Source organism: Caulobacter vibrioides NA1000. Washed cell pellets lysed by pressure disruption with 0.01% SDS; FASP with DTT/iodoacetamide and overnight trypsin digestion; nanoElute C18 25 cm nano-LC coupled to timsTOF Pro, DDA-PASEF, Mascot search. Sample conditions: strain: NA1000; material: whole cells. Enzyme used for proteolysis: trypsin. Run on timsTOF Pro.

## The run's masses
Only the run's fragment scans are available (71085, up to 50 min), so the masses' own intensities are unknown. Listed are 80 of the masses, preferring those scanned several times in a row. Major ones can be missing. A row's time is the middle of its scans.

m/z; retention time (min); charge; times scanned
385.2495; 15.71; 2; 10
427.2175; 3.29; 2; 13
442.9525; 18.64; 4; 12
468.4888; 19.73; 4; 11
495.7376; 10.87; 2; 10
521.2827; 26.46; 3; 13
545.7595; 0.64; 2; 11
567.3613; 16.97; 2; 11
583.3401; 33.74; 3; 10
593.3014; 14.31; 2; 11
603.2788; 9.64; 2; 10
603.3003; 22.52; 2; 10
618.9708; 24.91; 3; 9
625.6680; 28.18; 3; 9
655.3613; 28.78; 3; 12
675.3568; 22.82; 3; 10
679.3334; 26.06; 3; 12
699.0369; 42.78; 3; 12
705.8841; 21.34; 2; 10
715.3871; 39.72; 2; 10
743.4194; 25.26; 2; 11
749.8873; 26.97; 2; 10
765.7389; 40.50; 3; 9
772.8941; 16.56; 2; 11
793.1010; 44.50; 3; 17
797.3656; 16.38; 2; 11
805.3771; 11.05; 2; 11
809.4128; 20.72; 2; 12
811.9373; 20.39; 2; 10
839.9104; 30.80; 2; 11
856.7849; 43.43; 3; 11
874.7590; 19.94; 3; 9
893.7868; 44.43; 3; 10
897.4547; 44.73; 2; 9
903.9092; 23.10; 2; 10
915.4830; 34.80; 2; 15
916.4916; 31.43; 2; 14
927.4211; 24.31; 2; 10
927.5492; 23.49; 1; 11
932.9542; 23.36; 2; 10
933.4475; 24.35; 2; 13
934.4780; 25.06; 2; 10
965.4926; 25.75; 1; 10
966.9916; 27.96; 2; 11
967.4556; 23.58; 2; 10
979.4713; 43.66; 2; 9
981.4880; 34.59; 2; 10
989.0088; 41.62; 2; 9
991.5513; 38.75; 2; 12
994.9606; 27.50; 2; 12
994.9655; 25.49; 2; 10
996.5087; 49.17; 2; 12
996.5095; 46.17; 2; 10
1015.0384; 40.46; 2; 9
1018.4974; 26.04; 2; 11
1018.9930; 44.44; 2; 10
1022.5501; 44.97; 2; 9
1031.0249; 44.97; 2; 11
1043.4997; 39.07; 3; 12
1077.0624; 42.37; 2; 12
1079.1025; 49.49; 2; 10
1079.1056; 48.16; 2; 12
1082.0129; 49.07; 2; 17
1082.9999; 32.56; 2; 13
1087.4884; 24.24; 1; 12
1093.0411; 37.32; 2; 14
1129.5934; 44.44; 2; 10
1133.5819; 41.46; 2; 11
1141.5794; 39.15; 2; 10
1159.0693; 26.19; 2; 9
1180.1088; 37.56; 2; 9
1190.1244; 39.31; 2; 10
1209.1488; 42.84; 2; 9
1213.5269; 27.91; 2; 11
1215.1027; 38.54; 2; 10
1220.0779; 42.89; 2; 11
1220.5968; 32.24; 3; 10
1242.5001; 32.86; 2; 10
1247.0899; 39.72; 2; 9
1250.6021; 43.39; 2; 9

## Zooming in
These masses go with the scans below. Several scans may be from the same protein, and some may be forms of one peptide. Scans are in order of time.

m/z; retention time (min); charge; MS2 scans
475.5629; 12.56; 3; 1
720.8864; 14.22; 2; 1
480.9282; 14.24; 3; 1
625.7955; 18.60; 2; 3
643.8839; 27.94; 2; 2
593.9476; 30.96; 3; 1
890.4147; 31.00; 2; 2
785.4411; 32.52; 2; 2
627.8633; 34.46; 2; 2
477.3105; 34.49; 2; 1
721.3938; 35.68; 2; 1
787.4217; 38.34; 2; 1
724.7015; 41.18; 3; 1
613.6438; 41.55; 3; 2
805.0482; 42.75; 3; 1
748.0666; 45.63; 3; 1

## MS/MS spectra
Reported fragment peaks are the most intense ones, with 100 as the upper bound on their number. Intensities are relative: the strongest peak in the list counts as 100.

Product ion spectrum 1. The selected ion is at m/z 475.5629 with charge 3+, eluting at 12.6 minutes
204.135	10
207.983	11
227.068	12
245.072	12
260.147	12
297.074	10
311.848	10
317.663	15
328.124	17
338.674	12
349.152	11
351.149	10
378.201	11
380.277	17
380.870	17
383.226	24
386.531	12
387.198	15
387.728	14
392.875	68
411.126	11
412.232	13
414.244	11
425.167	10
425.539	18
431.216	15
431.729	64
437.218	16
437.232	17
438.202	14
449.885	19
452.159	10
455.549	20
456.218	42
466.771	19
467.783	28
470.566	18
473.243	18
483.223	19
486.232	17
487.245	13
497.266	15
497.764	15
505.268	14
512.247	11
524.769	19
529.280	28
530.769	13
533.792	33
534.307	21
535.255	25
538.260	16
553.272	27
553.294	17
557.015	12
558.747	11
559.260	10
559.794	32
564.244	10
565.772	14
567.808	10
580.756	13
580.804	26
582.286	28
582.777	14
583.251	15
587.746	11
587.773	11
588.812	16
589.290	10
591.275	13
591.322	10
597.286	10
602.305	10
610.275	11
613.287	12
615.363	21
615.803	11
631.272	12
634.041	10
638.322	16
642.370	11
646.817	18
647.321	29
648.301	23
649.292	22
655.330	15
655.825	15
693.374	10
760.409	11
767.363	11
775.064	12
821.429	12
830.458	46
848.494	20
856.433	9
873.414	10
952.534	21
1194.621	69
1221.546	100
Sequence: DDEDKRLPHDGK
Estimated probability: 0.90
From: 3-methylmercaptopropionyl-CoA ligase (CCNA_00970, A0A0H3C895)
Annotated peaks:
- 204.14: y(2)+
- 456.22: y(4)+
- 553.27: y(5)+
- 1194.62: y(10)+
- 655.33: y(11)++
- 437.22: y(11)+++
- 1221.55: b(10)+
- 438.20: y(4)-H2O+
- 535.26: y(5)-H2O+
- 466.77: y(8)-H2O++
- 588.81: y(10)-H2O++
- 589.29: y(10)-NH3++
- 646.82: y(11)-NH3++
- 631.27: b(11)-NH3++

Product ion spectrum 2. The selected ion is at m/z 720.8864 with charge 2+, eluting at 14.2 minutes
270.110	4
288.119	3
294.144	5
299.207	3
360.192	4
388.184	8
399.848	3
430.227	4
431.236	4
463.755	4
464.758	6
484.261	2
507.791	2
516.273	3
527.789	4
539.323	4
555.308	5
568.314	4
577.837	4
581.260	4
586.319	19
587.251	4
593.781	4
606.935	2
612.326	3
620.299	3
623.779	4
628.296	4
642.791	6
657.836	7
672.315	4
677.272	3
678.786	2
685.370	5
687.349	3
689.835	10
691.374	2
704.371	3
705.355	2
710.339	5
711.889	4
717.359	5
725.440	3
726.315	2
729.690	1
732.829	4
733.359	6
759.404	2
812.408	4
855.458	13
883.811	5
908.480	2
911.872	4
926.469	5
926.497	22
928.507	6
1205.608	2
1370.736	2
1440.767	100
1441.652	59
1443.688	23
Sequence: ASEVKAPEAKPDAK
Estimated probability: 0.99
From: 3-methylmercaptopropionyl-CoA ligase (CCNA_00970, A0A0H3C895)
Annotated peaks:
- 430.23: y(4)+
- 855.46: y(8)+
- 926.50: y(9)+
- 463.76: y(9)++
- 527.79: y(10)++
- 685.37: y(13)++
- 288.12: b(3)+
- 586.32: b(6)+
- 812.41: b(8)+
- 612.33: b(12)++
- 908.48: y(9)-H2O+
- 270.11: b(3)-H2O+
- 568.31: b(6)-H2O+
- 1205.61: b(12)-H2O+
- 711.89: precursor-H2O++
- 1440.77: precursor+
- 299.21: internal-VKA

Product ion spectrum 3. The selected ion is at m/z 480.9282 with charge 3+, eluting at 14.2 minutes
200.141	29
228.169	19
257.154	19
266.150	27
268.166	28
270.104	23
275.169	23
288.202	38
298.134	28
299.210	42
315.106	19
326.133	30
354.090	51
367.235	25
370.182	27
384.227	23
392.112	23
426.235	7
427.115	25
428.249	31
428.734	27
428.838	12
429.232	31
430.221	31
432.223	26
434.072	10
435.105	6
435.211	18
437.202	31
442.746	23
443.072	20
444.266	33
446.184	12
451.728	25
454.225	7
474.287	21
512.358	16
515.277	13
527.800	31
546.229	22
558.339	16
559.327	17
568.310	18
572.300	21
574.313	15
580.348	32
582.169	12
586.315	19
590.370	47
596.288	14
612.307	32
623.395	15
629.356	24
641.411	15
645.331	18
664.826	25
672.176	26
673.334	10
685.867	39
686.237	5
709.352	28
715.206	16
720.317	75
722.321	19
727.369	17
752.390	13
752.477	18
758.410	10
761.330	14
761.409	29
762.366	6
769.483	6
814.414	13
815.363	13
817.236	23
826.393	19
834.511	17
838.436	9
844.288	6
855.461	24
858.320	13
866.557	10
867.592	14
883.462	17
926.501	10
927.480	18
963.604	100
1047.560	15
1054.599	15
The same neutral mass as scan 2, at another charge and at about the same time. The peaks in common include scan 2's b(6)+, y(8)+, y(9)+ and y(10)++.
Sequence: ASEVKAPEAKPDAK
Estimated probability: 0.90
From: 3-methylmercaptopropionyl-CoA ligase (CCNA_00970, A0A0H3C895)
Annotated peaks:
- 629.36: y(6)+
- 758.41: y(7)+
- 855.46: y(8)+
- 926.50: y(9)+
- 1054.60: y(10)+
- 527.80: y(10)++
- 515.28: b(5)+
- 586.32: b(6)+
- 883.46: b(9)+
- 612.31: b(12)++
- 200.14: y(2)-H2O+
- 838.44: y(8)-NH3+
- 270.10: b(3)-H2O+
- 568.31: b(6)-H2O+

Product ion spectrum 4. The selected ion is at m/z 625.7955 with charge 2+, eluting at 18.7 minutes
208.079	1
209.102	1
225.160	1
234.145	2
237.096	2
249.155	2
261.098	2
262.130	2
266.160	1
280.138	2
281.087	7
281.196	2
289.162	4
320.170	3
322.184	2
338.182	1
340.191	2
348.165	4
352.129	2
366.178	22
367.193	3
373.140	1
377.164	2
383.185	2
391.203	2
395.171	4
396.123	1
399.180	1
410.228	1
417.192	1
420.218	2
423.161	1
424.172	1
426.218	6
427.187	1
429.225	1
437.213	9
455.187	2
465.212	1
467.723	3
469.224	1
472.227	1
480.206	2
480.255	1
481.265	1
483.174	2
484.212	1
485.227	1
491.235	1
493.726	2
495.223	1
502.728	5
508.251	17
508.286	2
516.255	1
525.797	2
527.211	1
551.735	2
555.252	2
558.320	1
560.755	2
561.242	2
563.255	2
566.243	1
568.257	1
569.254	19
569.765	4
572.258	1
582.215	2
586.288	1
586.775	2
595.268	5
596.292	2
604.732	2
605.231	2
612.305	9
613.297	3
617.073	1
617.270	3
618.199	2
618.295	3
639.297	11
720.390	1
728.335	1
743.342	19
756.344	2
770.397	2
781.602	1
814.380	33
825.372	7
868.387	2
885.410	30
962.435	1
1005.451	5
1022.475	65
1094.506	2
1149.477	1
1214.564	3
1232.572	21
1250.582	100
Sequence: IDHAAMWHGGR
Estimated probability: 0.99
From: 3-methylmercaptopropionyl-CoA ligase (CCNA_00970, A0A0H3C895)
Annotated peaks:
- 289.16: y(3)+
- 426.22: y(4)+
- 612.31: y(5)+
- 743.34: y(6)+
- 814.38: y(7)+
- 885.41: y(8)+
- 1022.48: y(9)+
- 569.25: y(10)++
- 366.18: b(3)+
- 437.21: b(4)+
- 508.25: b(5)+
- 639.30: b(6)+
- 825.37: b(7)+
- 962.44: b(8)+
- 595.27: y(5)-NH3+
- 399.18: y(7)-NH3++
- 868.39: y(8)-NH3+
- 1005.45: y(9)-NH3+
- 348.17: b(3)-H2O+
- 338.18: a(3)+
- 480.26: a(5)+
- 1250.58: precursor+
- 209.10: internal-HA
- 455.19: internal-MWH

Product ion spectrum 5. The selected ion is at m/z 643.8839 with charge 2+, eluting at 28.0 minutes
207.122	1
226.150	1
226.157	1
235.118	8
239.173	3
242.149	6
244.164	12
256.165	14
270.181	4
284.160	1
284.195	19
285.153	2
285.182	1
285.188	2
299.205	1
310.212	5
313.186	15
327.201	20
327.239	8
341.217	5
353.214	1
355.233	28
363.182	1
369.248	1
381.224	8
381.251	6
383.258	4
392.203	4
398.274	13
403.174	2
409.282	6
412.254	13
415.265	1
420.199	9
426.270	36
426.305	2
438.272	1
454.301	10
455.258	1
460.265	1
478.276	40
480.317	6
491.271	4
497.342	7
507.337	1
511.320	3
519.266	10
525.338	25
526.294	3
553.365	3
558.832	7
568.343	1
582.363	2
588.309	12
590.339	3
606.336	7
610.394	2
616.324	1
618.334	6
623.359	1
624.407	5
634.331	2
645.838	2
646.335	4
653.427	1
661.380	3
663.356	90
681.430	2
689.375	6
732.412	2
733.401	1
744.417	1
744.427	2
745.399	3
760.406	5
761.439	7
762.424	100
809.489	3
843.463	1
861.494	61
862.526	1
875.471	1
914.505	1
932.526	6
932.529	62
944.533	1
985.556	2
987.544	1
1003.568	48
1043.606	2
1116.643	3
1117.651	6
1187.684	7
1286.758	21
Sequence: VALAAVVGQPHPK
Estimated probability: 0.99
From: 3-methylmercaptopropionyl-CoA ligase (CCNA_00970, A0A0H3C895)
Annotated peaks:
- 244.16: y(2)+
- 381.22: y(3)+
- 478.28: y(4)+
- 606.34: y(5)+
- 663.36: y(6)+
- 762.42: y(7)+
- 861.49: y(8)+
- 932.53: y(9)+
- 1003.57: y(10)+
- 1116.64: y(11)+
- 558.83: y(11)++
- 1187.68: y(12)+
- 284.20: b(3)+
- 355.23: b(4)+
- 426.27: b(5)+
- 525.34: b(6)+
- 624.41: b(7)+
- 681.43: b(8)+
- 809.49: b(9)+
- 1043.61: b(11)+
- 226.16: y(2)-H2O+
- 460.27: y(4)-H2O+
- 646.34: y(6)-NH3+
- 745.40: y(7)-NH3+
- 327.24: a(4)+
- 398.27: a(5)+
- 497.34: a(6)+
- 1286.76: precursor+
- 207.12: internal-PH-CO
- 235.12: internal-PH
- 242.15: internal-AAV
- 256.17: internal-ALA
- 270.18: internal-AVV
- 285.15: internal-VGQ
- 327.20: internal-ALAA
- 341.22: internal-AAVV
- 420.20: internal-GQPH

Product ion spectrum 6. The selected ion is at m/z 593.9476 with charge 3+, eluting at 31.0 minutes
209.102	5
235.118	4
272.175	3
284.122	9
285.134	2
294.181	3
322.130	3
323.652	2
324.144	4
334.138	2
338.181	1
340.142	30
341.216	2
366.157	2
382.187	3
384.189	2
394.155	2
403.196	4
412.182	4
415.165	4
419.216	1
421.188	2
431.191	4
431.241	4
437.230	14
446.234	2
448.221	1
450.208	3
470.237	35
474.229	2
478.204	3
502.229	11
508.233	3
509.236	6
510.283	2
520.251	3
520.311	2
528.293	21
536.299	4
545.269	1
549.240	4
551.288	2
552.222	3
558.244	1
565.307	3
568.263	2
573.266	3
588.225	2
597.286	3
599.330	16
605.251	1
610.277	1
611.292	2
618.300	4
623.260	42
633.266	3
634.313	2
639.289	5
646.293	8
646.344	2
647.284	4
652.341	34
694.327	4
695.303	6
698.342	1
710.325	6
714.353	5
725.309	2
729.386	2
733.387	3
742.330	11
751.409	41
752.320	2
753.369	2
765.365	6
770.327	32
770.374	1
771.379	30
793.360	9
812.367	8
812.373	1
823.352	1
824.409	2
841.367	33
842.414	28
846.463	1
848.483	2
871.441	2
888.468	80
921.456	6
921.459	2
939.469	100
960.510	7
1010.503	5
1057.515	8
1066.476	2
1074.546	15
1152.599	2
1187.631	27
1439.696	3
Sequence: AHMPADFAPAGDAPHFK
Estimated probability: 0.99
From: 3-methylmercaptopropionyl-CoA ligase (CCNA_00970, A0A0H3C895)
Annotated peaks:
- 294.18: y(2)+
- 431.24: y(3)+
- 528.29: y(4)+
- 599.33: y(5)+
- 714.35: y(6)+
- 771.38: y(7)+
- 842.41: y(8)+
- 939.47: y(9)+
- 470.24: y(9)++
- 1010.50: y(10)+
- 209.10: b(2)+
- 340.14: b(3)+
- 508.23: b(5)+
- 623.26: b(6)+
- 770.33: b(7)+
- 841.37: b(8)+
- 421.19: b(8)++
- 1066.48: b(11)+
- 510.28: y(4)-H2O+
- 753.37: y(7)-H2O+
- 824.41: y(8)-H2O+
- 921.46: y(9)-H2O+
- 322.13: b(3)-H2O+
- 605.25: b(6)-H2O+
- 752.32: b(7)-H2O+
- 823.35: b(8)-H2O+
- 412.18: b(8)-H2O++
- 742.33: a(7)+
- 235.12: internal-PH
- 284.12: internal-PAD
- 285.13: internal-HF
- 334.14: internal-ADF
- 366.16: internal-HMP
- 382.19: internal-PHF
- 415.17: internal-MPAD
- 431.19: internal-PADF
- 502.23: internal-PADFA
- 509.24: internal-PAGDAP
Probably co-isolated: LWHVSNIYR (2+, m/z 594.32): y(2)+ 338.18, b(3)+ 437.23, b(4)+ 536.30, y(4)+ 565.31, y(5)+ 652.34, y(6)+ 751.41, y(7)+ 888.47, y(8)+ 1074.55

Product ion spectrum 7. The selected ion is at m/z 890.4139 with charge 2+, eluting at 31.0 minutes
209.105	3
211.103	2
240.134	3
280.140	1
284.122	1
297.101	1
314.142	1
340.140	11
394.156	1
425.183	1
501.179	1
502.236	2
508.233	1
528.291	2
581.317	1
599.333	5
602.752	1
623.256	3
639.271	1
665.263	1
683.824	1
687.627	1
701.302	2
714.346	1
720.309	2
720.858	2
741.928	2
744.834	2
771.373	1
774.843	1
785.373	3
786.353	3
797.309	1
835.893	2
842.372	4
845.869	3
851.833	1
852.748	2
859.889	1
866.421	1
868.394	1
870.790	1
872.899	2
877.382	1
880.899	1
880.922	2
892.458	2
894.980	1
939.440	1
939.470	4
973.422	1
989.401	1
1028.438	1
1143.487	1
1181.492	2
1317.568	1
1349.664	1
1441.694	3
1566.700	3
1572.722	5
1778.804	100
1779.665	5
Same neutral mass as scan 6, in a different charge state and at about the same time. Shared peaks include that scan's b(3)+, b(5)+, b(6)+, y(4)+, y(5)+, y(6)+, y(7)+ and y(9)+.
Sequence: AHMPADFAPAGDAPHFK
Estimated probability: 0.99
From: 3-methylmercaptopropionyl-CoA ligase (CCNA_00970, A0A0H3C895)
Annotated peaks:
- 528.29: y(4)+
- 599.33: y(5)+
- 714.35: y(6)+
- 771.37: y(7)+
- 939.47: y(9)+
- 720.86: y(14)++
- 209.11: b(2)+
- 340.14: b(3)+
- 508.23: b(5)+
- 623.26: b(6)+
- 1181.49: b(12)+

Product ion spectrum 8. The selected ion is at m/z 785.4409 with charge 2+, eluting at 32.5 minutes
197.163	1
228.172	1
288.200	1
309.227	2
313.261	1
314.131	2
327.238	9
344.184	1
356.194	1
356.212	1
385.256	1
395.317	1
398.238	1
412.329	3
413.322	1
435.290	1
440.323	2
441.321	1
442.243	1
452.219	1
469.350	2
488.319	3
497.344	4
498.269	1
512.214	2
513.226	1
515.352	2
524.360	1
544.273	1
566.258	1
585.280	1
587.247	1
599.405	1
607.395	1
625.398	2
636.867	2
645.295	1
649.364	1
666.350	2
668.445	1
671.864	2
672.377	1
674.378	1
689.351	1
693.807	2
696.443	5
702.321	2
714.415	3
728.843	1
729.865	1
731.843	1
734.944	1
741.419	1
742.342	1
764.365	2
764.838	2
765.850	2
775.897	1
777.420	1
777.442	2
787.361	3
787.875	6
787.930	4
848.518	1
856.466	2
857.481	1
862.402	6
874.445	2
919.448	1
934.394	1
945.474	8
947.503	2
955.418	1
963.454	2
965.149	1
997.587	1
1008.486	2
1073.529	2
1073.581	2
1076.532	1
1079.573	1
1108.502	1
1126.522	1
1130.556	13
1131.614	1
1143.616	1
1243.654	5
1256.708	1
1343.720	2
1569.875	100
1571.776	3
Sequence: KVVIGGAAC(+57.02)PESIIR
Estimated probability: 0.99
From: 3-methylmercaptopropionyl-CoA ligase (CCNA_00970, A0A0H3C895)
Annotated peaks:
- 288.20: y(2)+
- 488.32: y(4)+
- 714.42: y(6)+
- 874.45: y(7)+
- 945.47: y(8)+
- 1073.53: y(10)+
- 1130.56: y(11)+
- 1243.65: y(12)+
- 671.86: y(13)++
- 228.17: b(2)+
- 327.24: b(3)+
- 440.32: b(4)+
- 497.34: b(5)+
- 625.40: b(7)+
- 696.44: b(8)+
- 856.47: b(9)+
- 309.23: b(3)-H2O+
- 607.40: b(7)-H2O+
- 412.33: a(4)+
- 469.35: a(5)+
- 668.45: a(8)+
- 1569.88: precursor+

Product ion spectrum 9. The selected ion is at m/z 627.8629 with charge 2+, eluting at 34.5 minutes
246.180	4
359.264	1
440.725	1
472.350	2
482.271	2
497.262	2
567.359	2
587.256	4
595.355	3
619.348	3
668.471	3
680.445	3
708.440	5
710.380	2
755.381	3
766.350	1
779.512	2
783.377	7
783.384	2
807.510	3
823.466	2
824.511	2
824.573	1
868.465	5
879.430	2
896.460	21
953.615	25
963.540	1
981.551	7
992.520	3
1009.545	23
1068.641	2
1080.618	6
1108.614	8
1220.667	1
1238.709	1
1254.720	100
Sequence: WDERPVLLVK
Estimated probability: 0.99
From: 3-methylmercaptopropionyl-CoA ligase (CCNA_00970, A0A0H3C895)
Annotated peaks:
- 246.18: y(2)+
- 359.26: y(3)+
- 472.35: y(4)+
- 668.47: y(6)+
- 824.57: y(7)+
- 953.62: y(8)+
- 1068.64: y(9)+
- 587.26: b(4)+
- 783.38: b(6)+
- 896.46: b(7)+
- 1009.55: b(8)+
- 1108.61: b(9)+
- 766.35: b(6)-NH3+
- 879.43: b(7)-NH3+
- 992.52: b(8)-NH3+
- 755.38: a(6)+
- 868.47: a(7)+
- 981.55: a(8)+
- 1080.62: a(9)+
- 619.35: precursor-NH3++
- 1254.72: precursor+
- 482.27: internal-ERPV

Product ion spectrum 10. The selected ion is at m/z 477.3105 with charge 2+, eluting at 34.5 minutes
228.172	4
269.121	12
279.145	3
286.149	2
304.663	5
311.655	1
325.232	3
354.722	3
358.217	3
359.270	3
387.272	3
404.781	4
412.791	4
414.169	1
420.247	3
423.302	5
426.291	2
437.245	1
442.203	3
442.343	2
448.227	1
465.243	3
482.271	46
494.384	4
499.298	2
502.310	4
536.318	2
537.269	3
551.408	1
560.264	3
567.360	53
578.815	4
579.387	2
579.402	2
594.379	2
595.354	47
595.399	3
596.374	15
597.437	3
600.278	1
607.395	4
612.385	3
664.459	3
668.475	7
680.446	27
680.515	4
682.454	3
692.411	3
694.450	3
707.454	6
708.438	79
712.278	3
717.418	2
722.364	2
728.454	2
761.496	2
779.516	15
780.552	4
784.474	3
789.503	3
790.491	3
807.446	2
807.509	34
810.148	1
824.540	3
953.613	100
Compared with scan 9, this peptide measures about 301.10 Da lighter. Recurring here: scan 9's y(3)+ and y(6)+. Shifted by that mass: scan 9's b(4)+ to 286.15 (b(2)+ here), b(6)+ to 482.27 (b(4)+ here), b(7)+ to 595.35 (b(5)+ here), b(8)+ to 708.44 (b(6)+ here), b(9)+ to 807.51 (b(7)+ here).
Sequence: ERPVLLVK
Estimated probability: 0.98
From: 3-methylmercaptopropionyl-CoA ligase (CCNA_00970, A0A0H3C895)
Annotated peaks:
- 359.27: y(3)+
- 668.48: y(6)+
- 412.79: y(7)++
- 286.15: b(2)+
- 482.27: b(4)+
- 595.35: b(5)+
- 708.44: b(6)+
- 354.72: b(6)++
- 807.51: b(7)+
- 228.17: y(2)-H2O+
- 269.12: b(2)-NH3+
- 465.24: b(4)-NH3+
- 789.50: b(7)-H2O+
- 790.49: b(7)-NH3+
- 567.36: a(5)+
- 680.45: a(6)+
- 779.52: a(7)+
- 953.61: precursor+

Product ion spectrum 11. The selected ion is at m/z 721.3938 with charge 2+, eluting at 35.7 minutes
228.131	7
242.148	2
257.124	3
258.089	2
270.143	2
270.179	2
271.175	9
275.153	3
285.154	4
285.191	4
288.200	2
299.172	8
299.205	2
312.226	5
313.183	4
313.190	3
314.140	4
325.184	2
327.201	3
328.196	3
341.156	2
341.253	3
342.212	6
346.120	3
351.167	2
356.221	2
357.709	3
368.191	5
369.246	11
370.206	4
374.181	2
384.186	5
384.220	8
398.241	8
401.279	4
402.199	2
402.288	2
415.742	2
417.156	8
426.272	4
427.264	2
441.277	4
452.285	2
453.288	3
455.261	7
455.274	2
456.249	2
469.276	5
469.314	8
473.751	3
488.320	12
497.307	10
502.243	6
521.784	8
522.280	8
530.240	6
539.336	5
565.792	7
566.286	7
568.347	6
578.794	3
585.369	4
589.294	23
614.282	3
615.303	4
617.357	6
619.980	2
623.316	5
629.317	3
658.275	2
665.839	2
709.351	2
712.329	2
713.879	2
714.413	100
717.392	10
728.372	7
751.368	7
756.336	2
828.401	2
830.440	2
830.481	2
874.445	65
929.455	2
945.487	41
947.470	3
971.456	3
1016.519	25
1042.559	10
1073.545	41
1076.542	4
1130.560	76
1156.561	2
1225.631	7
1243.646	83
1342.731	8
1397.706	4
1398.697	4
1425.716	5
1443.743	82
Relative to scan 8, this peptide measures about 128.09 Da lighter. Shared peaks include scan 8's y(2)+, y(4)+, y(6)+, y(7)+, y(8)+, y(10)+, y(11)+ and y(12)+. Moved by the same mass: that scan's b(4)+ to 312.23 (b(3)+ here), b(5)+ to 369.25 (b(4)+ here), b(7)+ to 497.31 (b(6)+ here), b(8)+ to 568.35 (b(7)+ here), b(9)+ to 728.37 (b(8)+ here).
Sequence: VVIGGAAC(+57.02)PESIIR
Estimated probability: 0.99
From: 3-methylmercaptopropionyl-CoA ligase (CCNA_00970, A0A0H3C895)
Annotated peaks:
- 288.20: y(2)+
- 488.32: y(4)+
- 617.36: y(5)+
- 714.41: y(6)+
- 874.45: y(7)+
- 945.49: y(8)+
- 1016.52: y(9)+
- 1073.55: y(10)+
- 1130.56: y(11)+
- 565.79: y(11)++
- 1243.65: y(12)+
- 1342.73: y(13)+
- 312.23: b(3)+
- 369.25: b(4)+
- 426.27: b(5)+
- 497.31: b(6)+
- 568.35: b(7)+
- 728.37: b(8)+
- 271.18: y(2)-NH3+
- 1225.63: y(12)-H2O+
- 341.25: a(4)+
- 469.31: a(6)+
- 257.12: internal-GGAA
- 258.09: internal-C(+57.02)P
- 270.18: internal-VIG
- 299.17: internal-IGGA
- 327.20: internal-VIGG

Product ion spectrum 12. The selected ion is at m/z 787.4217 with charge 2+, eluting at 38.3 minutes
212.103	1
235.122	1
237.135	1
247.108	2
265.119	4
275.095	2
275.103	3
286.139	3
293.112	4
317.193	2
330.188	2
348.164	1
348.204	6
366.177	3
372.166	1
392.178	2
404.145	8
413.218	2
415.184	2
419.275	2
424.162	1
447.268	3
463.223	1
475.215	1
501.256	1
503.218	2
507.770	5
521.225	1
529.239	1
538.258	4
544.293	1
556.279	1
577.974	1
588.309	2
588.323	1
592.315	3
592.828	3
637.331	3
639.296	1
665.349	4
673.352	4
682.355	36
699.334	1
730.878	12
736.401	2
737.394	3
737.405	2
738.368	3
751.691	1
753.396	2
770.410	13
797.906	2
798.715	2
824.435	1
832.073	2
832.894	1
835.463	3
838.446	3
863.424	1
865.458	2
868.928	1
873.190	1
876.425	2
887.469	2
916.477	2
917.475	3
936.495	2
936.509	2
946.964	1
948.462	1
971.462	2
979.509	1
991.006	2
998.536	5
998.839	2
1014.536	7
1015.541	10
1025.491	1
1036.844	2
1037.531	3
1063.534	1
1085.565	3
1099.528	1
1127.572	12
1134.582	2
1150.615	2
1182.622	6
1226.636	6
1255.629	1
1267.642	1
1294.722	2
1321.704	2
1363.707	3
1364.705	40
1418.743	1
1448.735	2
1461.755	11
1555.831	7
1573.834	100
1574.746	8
Sequence: LPHVEYVVVFTDR
Estimated probability: 0.99
From: 3-methylmercaptopropionyl-CoA ligase (CCNA_00970, A0A0H3C895)
Annotated peaks:
- 538.26: y(4)+
- 637.33: y(5)+
- 736.40: y(6)+
- 835.46: y(7)+
- 998.54: y(8)+
- 1127.57: y(9)+
- 1226.64: y(10)+
- 1363.71: y(11)+
- 682.36: y(11)++
- 730.88: y(12)++
- 348.20: b(3)+
- 447.27: b(4)+
- 838.45: b(7)+
- 673.35: y(11)-H2O++
- 330.19: b(3)-H2O+
- 419.28: a(4)+
- 1573.83: precursor+
- 348.16: internal-HVE-H2O
- 366.18: internal-HVE
- 529.24: internal-HVEY
Probably co-isolated: EYEVADIDSETGDPIKRPATSADHFPAPFPNEIAAR (5+, m/z 786.18): b(2)+ 293.11, y(3)+ 317.19, b(4)+ 521.23, y(9)+ 1014.54, y(11)+ 1182.62

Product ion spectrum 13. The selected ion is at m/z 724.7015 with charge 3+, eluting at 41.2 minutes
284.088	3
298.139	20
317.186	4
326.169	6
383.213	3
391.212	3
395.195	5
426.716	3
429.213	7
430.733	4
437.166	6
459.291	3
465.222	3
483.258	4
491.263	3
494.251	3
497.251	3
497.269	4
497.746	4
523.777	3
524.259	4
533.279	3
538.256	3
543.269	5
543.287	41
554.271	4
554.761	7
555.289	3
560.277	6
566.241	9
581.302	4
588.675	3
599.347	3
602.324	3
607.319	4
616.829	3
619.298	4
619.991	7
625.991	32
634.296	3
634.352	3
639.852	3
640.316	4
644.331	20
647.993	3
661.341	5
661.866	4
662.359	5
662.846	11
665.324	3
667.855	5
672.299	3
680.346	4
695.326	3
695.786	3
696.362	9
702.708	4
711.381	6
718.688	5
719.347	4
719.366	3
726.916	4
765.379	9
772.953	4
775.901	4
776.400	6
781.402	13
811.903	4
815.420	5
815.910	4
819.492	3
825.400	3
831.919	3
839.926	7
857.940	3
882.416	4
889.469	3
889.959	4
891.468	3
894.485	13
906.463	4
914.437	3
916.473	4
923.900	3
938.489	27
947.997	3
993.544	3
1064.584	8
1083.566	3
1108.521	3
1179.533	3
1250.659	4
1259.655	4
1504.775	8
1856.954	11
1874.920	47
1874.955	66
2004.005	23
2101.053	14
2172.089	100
Sequence: APEPVEEVAADAVLHTPEAAR
Estimated probability: 0.99
From: 3-methylmercaptopropionyl-CoA ligase (CCNA_00970, A0A0H3C895)
Annotated peaks:
- 543.29: y(5)+
- 644.33: y(6)+
- 781.40: y(7)+
- 894.49: y(8)+
- 993.54: y(9)+
- 497.27: y(9)++
- 1064.58: y(10)+
- 1250.66: y(12)+
- 661.34: y(13)++
- 839.93: y(16)++
- 889.47: y(17)++
- 1874.96: y(18)+
- 2004.01: y(19)+
- 2101.05: y(20)+
- 298.14: b(3)+
- 395.20: b(4)+
- 1108.52: b(11)+
- 1179.53: b(12)+
- 815.42: b(16)++
- 429.21: y(4)-NH3+
- 581.30: y(11)-H2O++
- 616.83: y(12)-H2O++
- 1856.95: y(18)-H2O+
- 718.69: precursor-H2O+++
- 2172.09: precursor+
- 326.17: internal-EPV

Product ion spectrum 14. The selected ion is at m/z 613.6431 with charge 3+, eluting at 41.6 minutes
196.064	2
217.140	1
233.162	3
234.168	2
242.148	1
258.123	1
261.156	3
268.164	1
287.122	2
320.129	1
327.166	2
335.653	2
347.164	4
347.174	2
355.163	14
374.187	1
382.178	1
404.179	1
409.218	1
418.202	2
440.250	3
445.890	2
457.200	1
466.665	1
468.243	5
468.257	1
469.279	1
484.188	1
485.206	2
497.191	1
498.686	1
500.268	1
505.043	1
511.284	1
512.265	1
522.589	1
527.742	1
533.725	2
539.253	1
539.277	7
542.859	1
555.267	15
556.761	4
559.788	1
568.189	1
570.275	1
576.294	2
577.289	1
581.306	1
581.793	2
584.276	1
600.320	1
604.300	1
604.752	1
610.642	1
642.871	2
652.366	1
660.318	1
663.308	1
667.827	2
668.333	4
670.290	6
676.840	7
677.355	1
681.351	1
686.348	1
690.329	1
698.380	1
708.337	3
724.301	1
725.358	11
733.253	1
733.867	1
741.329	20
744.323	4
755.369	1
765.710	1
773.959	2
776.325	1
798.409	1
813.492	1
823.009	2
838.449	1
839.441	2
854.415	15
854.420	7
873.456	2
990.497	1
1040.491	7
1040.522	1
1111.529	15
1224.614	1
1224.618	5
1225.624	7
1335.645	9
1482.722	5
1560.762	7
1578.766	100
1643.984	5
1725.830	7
Sequence: LFPEQIAWIADHAGDR
Estimated probability: 0.99
From: 3-methylmercaptopropionyl-CoA ligase (CCNA_00970, A0A0H3C895)
Annotated peaks:
- 347.16: y(3)+
- 418.20: y(4)+
- 555.27: y(5)+
- 670.29: y(6)+
- 335.65: y(6)++
- 741.33: y(7)+
- 854.42: y(8)+
- 1040.49: y(9)+
- 1111.53: y(10)+
- 1224.61: y(11)+
- 676.84: y(12)++
- 1578.77: y(14)+
- 1725.83: y(15)+
- 261.16: b(2)+
- 724.30: y(7)-NH3+
- 604.30: y(11)-NH3++
- 1335.65: y(12)-NH3+
- 667.83: y(12)-H2O++
- 668.33: y(12)-NH3++
- 1560.76: y(14)-H2O+
- 233.16: a(2)+
- 242.15: internal-QI
- 258.12: internal-AW
- 355.16: internal-PEQ
- 468.24: internal-PEQI
- 725.36: internal-PEQIAW

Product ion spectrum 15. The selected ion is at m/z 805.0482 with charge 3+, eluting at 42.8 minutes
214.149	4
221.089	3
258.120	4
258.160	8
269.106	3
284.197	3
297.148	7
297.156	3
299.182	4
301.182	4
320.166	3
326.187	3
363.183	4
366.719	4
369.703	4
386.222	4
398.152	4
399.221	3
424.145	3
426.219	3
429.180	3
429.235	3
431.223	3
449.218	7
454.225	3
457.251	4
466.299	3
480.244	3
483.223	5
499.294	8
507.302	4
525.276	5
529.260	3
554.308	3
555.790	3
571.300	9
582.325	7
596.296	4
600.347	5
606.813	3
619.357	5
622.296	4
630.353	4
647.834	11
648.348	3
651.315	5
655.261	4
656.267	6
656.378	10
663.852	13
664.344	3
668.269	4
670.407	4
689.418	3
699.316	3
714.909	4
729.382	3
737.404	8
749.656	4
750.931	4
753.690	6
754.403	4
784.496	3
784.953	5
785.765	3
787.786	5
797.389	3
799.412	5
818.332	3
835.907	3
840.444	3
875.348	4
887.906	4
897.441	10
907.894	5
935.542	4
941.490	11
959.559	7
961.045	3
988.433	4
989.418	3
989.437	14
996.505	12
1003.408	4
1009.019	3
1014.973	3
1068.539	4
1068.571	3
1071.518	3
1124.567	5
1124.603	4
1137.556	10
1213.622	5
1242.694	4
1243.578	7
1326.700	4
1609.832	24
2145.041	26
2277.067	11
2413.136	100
Sequence: HMEAWYGIMGIGAVC(+57.02)HTLNPR
Estimated probability: 0.99
From: 3-methylmercaptopropionyl-CoA ligase (CCNA_00970, A0A0H3C895)
Annotated peaks:
- 386.22: y(3)+
- 499.29: y(4)+
- 600.35: y(5)+
- 737.40: y(6)+
- 897.44: y(7)+
- 449.22: y(7)++
- 996.51: y(8)+
- 1124.57: y(10)+
- 647.83: y(12)++
- 2145.04: y(19)+
- 269.11: b(2)+
- 398.15: b(3)+
- 655.26: b(5)+
- 818.33: b(6)+
- 875.35: b(7)+
- 988.43: b(8)+
- 582.33: y(5)-H2O+
- 525.28: y(9)-H2O++
- 429.18: b(7)-H2O++
- 2413.14: precursor+

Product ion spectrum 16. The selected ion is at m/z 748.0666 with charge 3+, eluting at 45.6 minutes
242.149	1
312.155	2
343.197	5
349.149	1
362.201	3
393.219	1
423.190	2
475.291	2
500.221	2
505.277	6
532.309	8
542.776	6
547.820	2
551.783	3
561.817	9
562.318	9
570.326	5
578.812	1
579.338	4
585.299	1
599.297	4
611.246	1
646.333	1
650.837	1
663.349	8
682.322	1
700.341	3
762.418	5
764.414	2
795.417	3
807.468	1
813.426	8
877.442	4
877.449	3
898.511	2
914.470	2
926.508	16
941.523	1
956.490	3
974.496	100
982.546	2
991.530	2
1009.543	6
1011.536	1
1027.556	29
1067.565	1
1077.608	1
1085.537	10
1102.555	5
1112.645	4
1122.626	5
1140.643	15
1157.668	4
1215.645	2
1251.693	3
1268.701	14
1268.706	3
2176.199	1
Sequence: SNFLHTLITLQPDVMGLSQK
Estimated probability: 0.99
From: 3-methylmercaptopropionyl-CoA ligase (CCNA_00970, A0A0H3C895)
Annotated peaks:
- 362.20: y(3)+
- 475.29: y(4)+
- 532.31: y(5)+
- 663.35: y(6)+
- 762.42: y(7)+
- 877.44: y(8)+
- 974.50: y(9)+
- 1102.56: y(10)+
- 551.78: y(10)++
- 1215.65: y(11)+
- 349.15: b(3)+
- 599.30: b(5)+
- 700.34: b(6)+
- 813.43: b(7)+
- 926.51: b(8)+
- 1027.56: b(9)+
- 1140.64: b(10)+
- 1268.70: b(11)+
- 956.49: y(9)-H2O+
- 1085.54: y(10)-NH3+
- 542.78: y(10)-H2O++
- 795.42: b(7)-H2O+
- 1009.54: b(9)-H2O+
- 505.28: b(9)-H2O++
- 1122.63: b(10)-H2O+
- 561.82: b(10)-H2O++
- 898.51: a(8)+
- 1112.65: a(10)+
- 242.15: internal-LQ
- 312.16: internal-PDV
- 343.20: internal-TLQ
- 562.32: b(10)-H2O++ 13C

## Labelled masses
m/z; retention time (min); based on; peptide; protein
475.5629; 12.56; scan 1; DDEDKRLPHDGK; 3-methylmercaptopropionyl-CoA ligase (A0A0H3C895)
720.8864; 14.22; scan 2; ASEVKAPEAKPDAK; 3-methylmercaptopropionyl-CoA ligase (A0A0H3C895)
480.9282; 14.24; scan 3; ASEVKAPEAKPDAK; 3-methylmercaptopropionyl-CoA ligase (A0A0H3C895)
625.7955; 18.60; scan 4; IDHAAMWHGGR; 3-methylmercaptopropionyl-CoA ligase (A0A0H3C895)
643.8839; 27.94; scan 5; VALAAVVGQPHPK; 3-methylmercaptopropionyl-CoA ligase (A0A0H3C895)
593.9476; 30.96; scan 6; AHMPADFAPAGDAPHFK; 3-methylmercaptopropionyl-CoA ligase (A0A0H3C895)
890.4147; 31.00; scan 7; AHMPADFAPAGDAPHFK; 3-methylmercaptopropionyl-CoA ligase (A0A0H3C895)
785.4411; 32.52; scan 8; KVVIGGAAC(+57.02)PESIIR; 3-methylmercaptopropionyl-CoA ligase (A0A0H3C895)
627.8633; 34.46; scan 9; WDERPVLLVK; 3-methylmercaptopropionyl-CoA ligase (A0A0H3C895)
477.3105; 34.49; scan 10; ERPVLLVK; 3-methylmercaptopropionyl-CoA ligase (A0A0H3C895)
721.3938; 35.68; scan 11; VVIGGAAC(+57.02)PESIIR; 3-methylmercaptopropionyl-CoA ligase (A0A0H3C895)
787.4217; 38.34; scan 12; LPHVEYVVVFTDR; 3-methylmercaptopropionyl-CoA ligase (A0A0H3C895)
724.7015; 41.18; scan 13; APEPVEEVAADAVLHTPEAAR; 3-methylmercaptopropionyl-CoA ligase (A0A0H3C895)
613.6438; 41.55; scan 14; LFPEQIAWIADHAGDR; 3-methylmercaptopropionyl-CoA ligase (A0A0H3C895)
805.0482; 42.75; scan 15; HMEAWYGIMGIGAVC(+57.02)HTLNPR; 3-methylmercaptopropionyl-CoA ligase (A0A0H3C895)
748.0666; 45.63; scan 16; SNFLHTLITLQPDVMGLSQK; 3-methylmercaptopropionyl-CoA ligase (A0A0H3C895)

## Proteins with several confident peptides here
- Scans 1, 2, 3, 4, 5, 6, 7, 8, 9, 10, 11, 12, 13, 14, 15 and 16: 14 peptides of 3-methylmercaptopropionyl-CoA ligase (CCNA_00970, A0A0H3C895). These scans cover residues 16-26, 77-113, 132-161, 209-228, 306-320, 380-391, 468-490, 578-598 and 684-697 of its 1006 residues.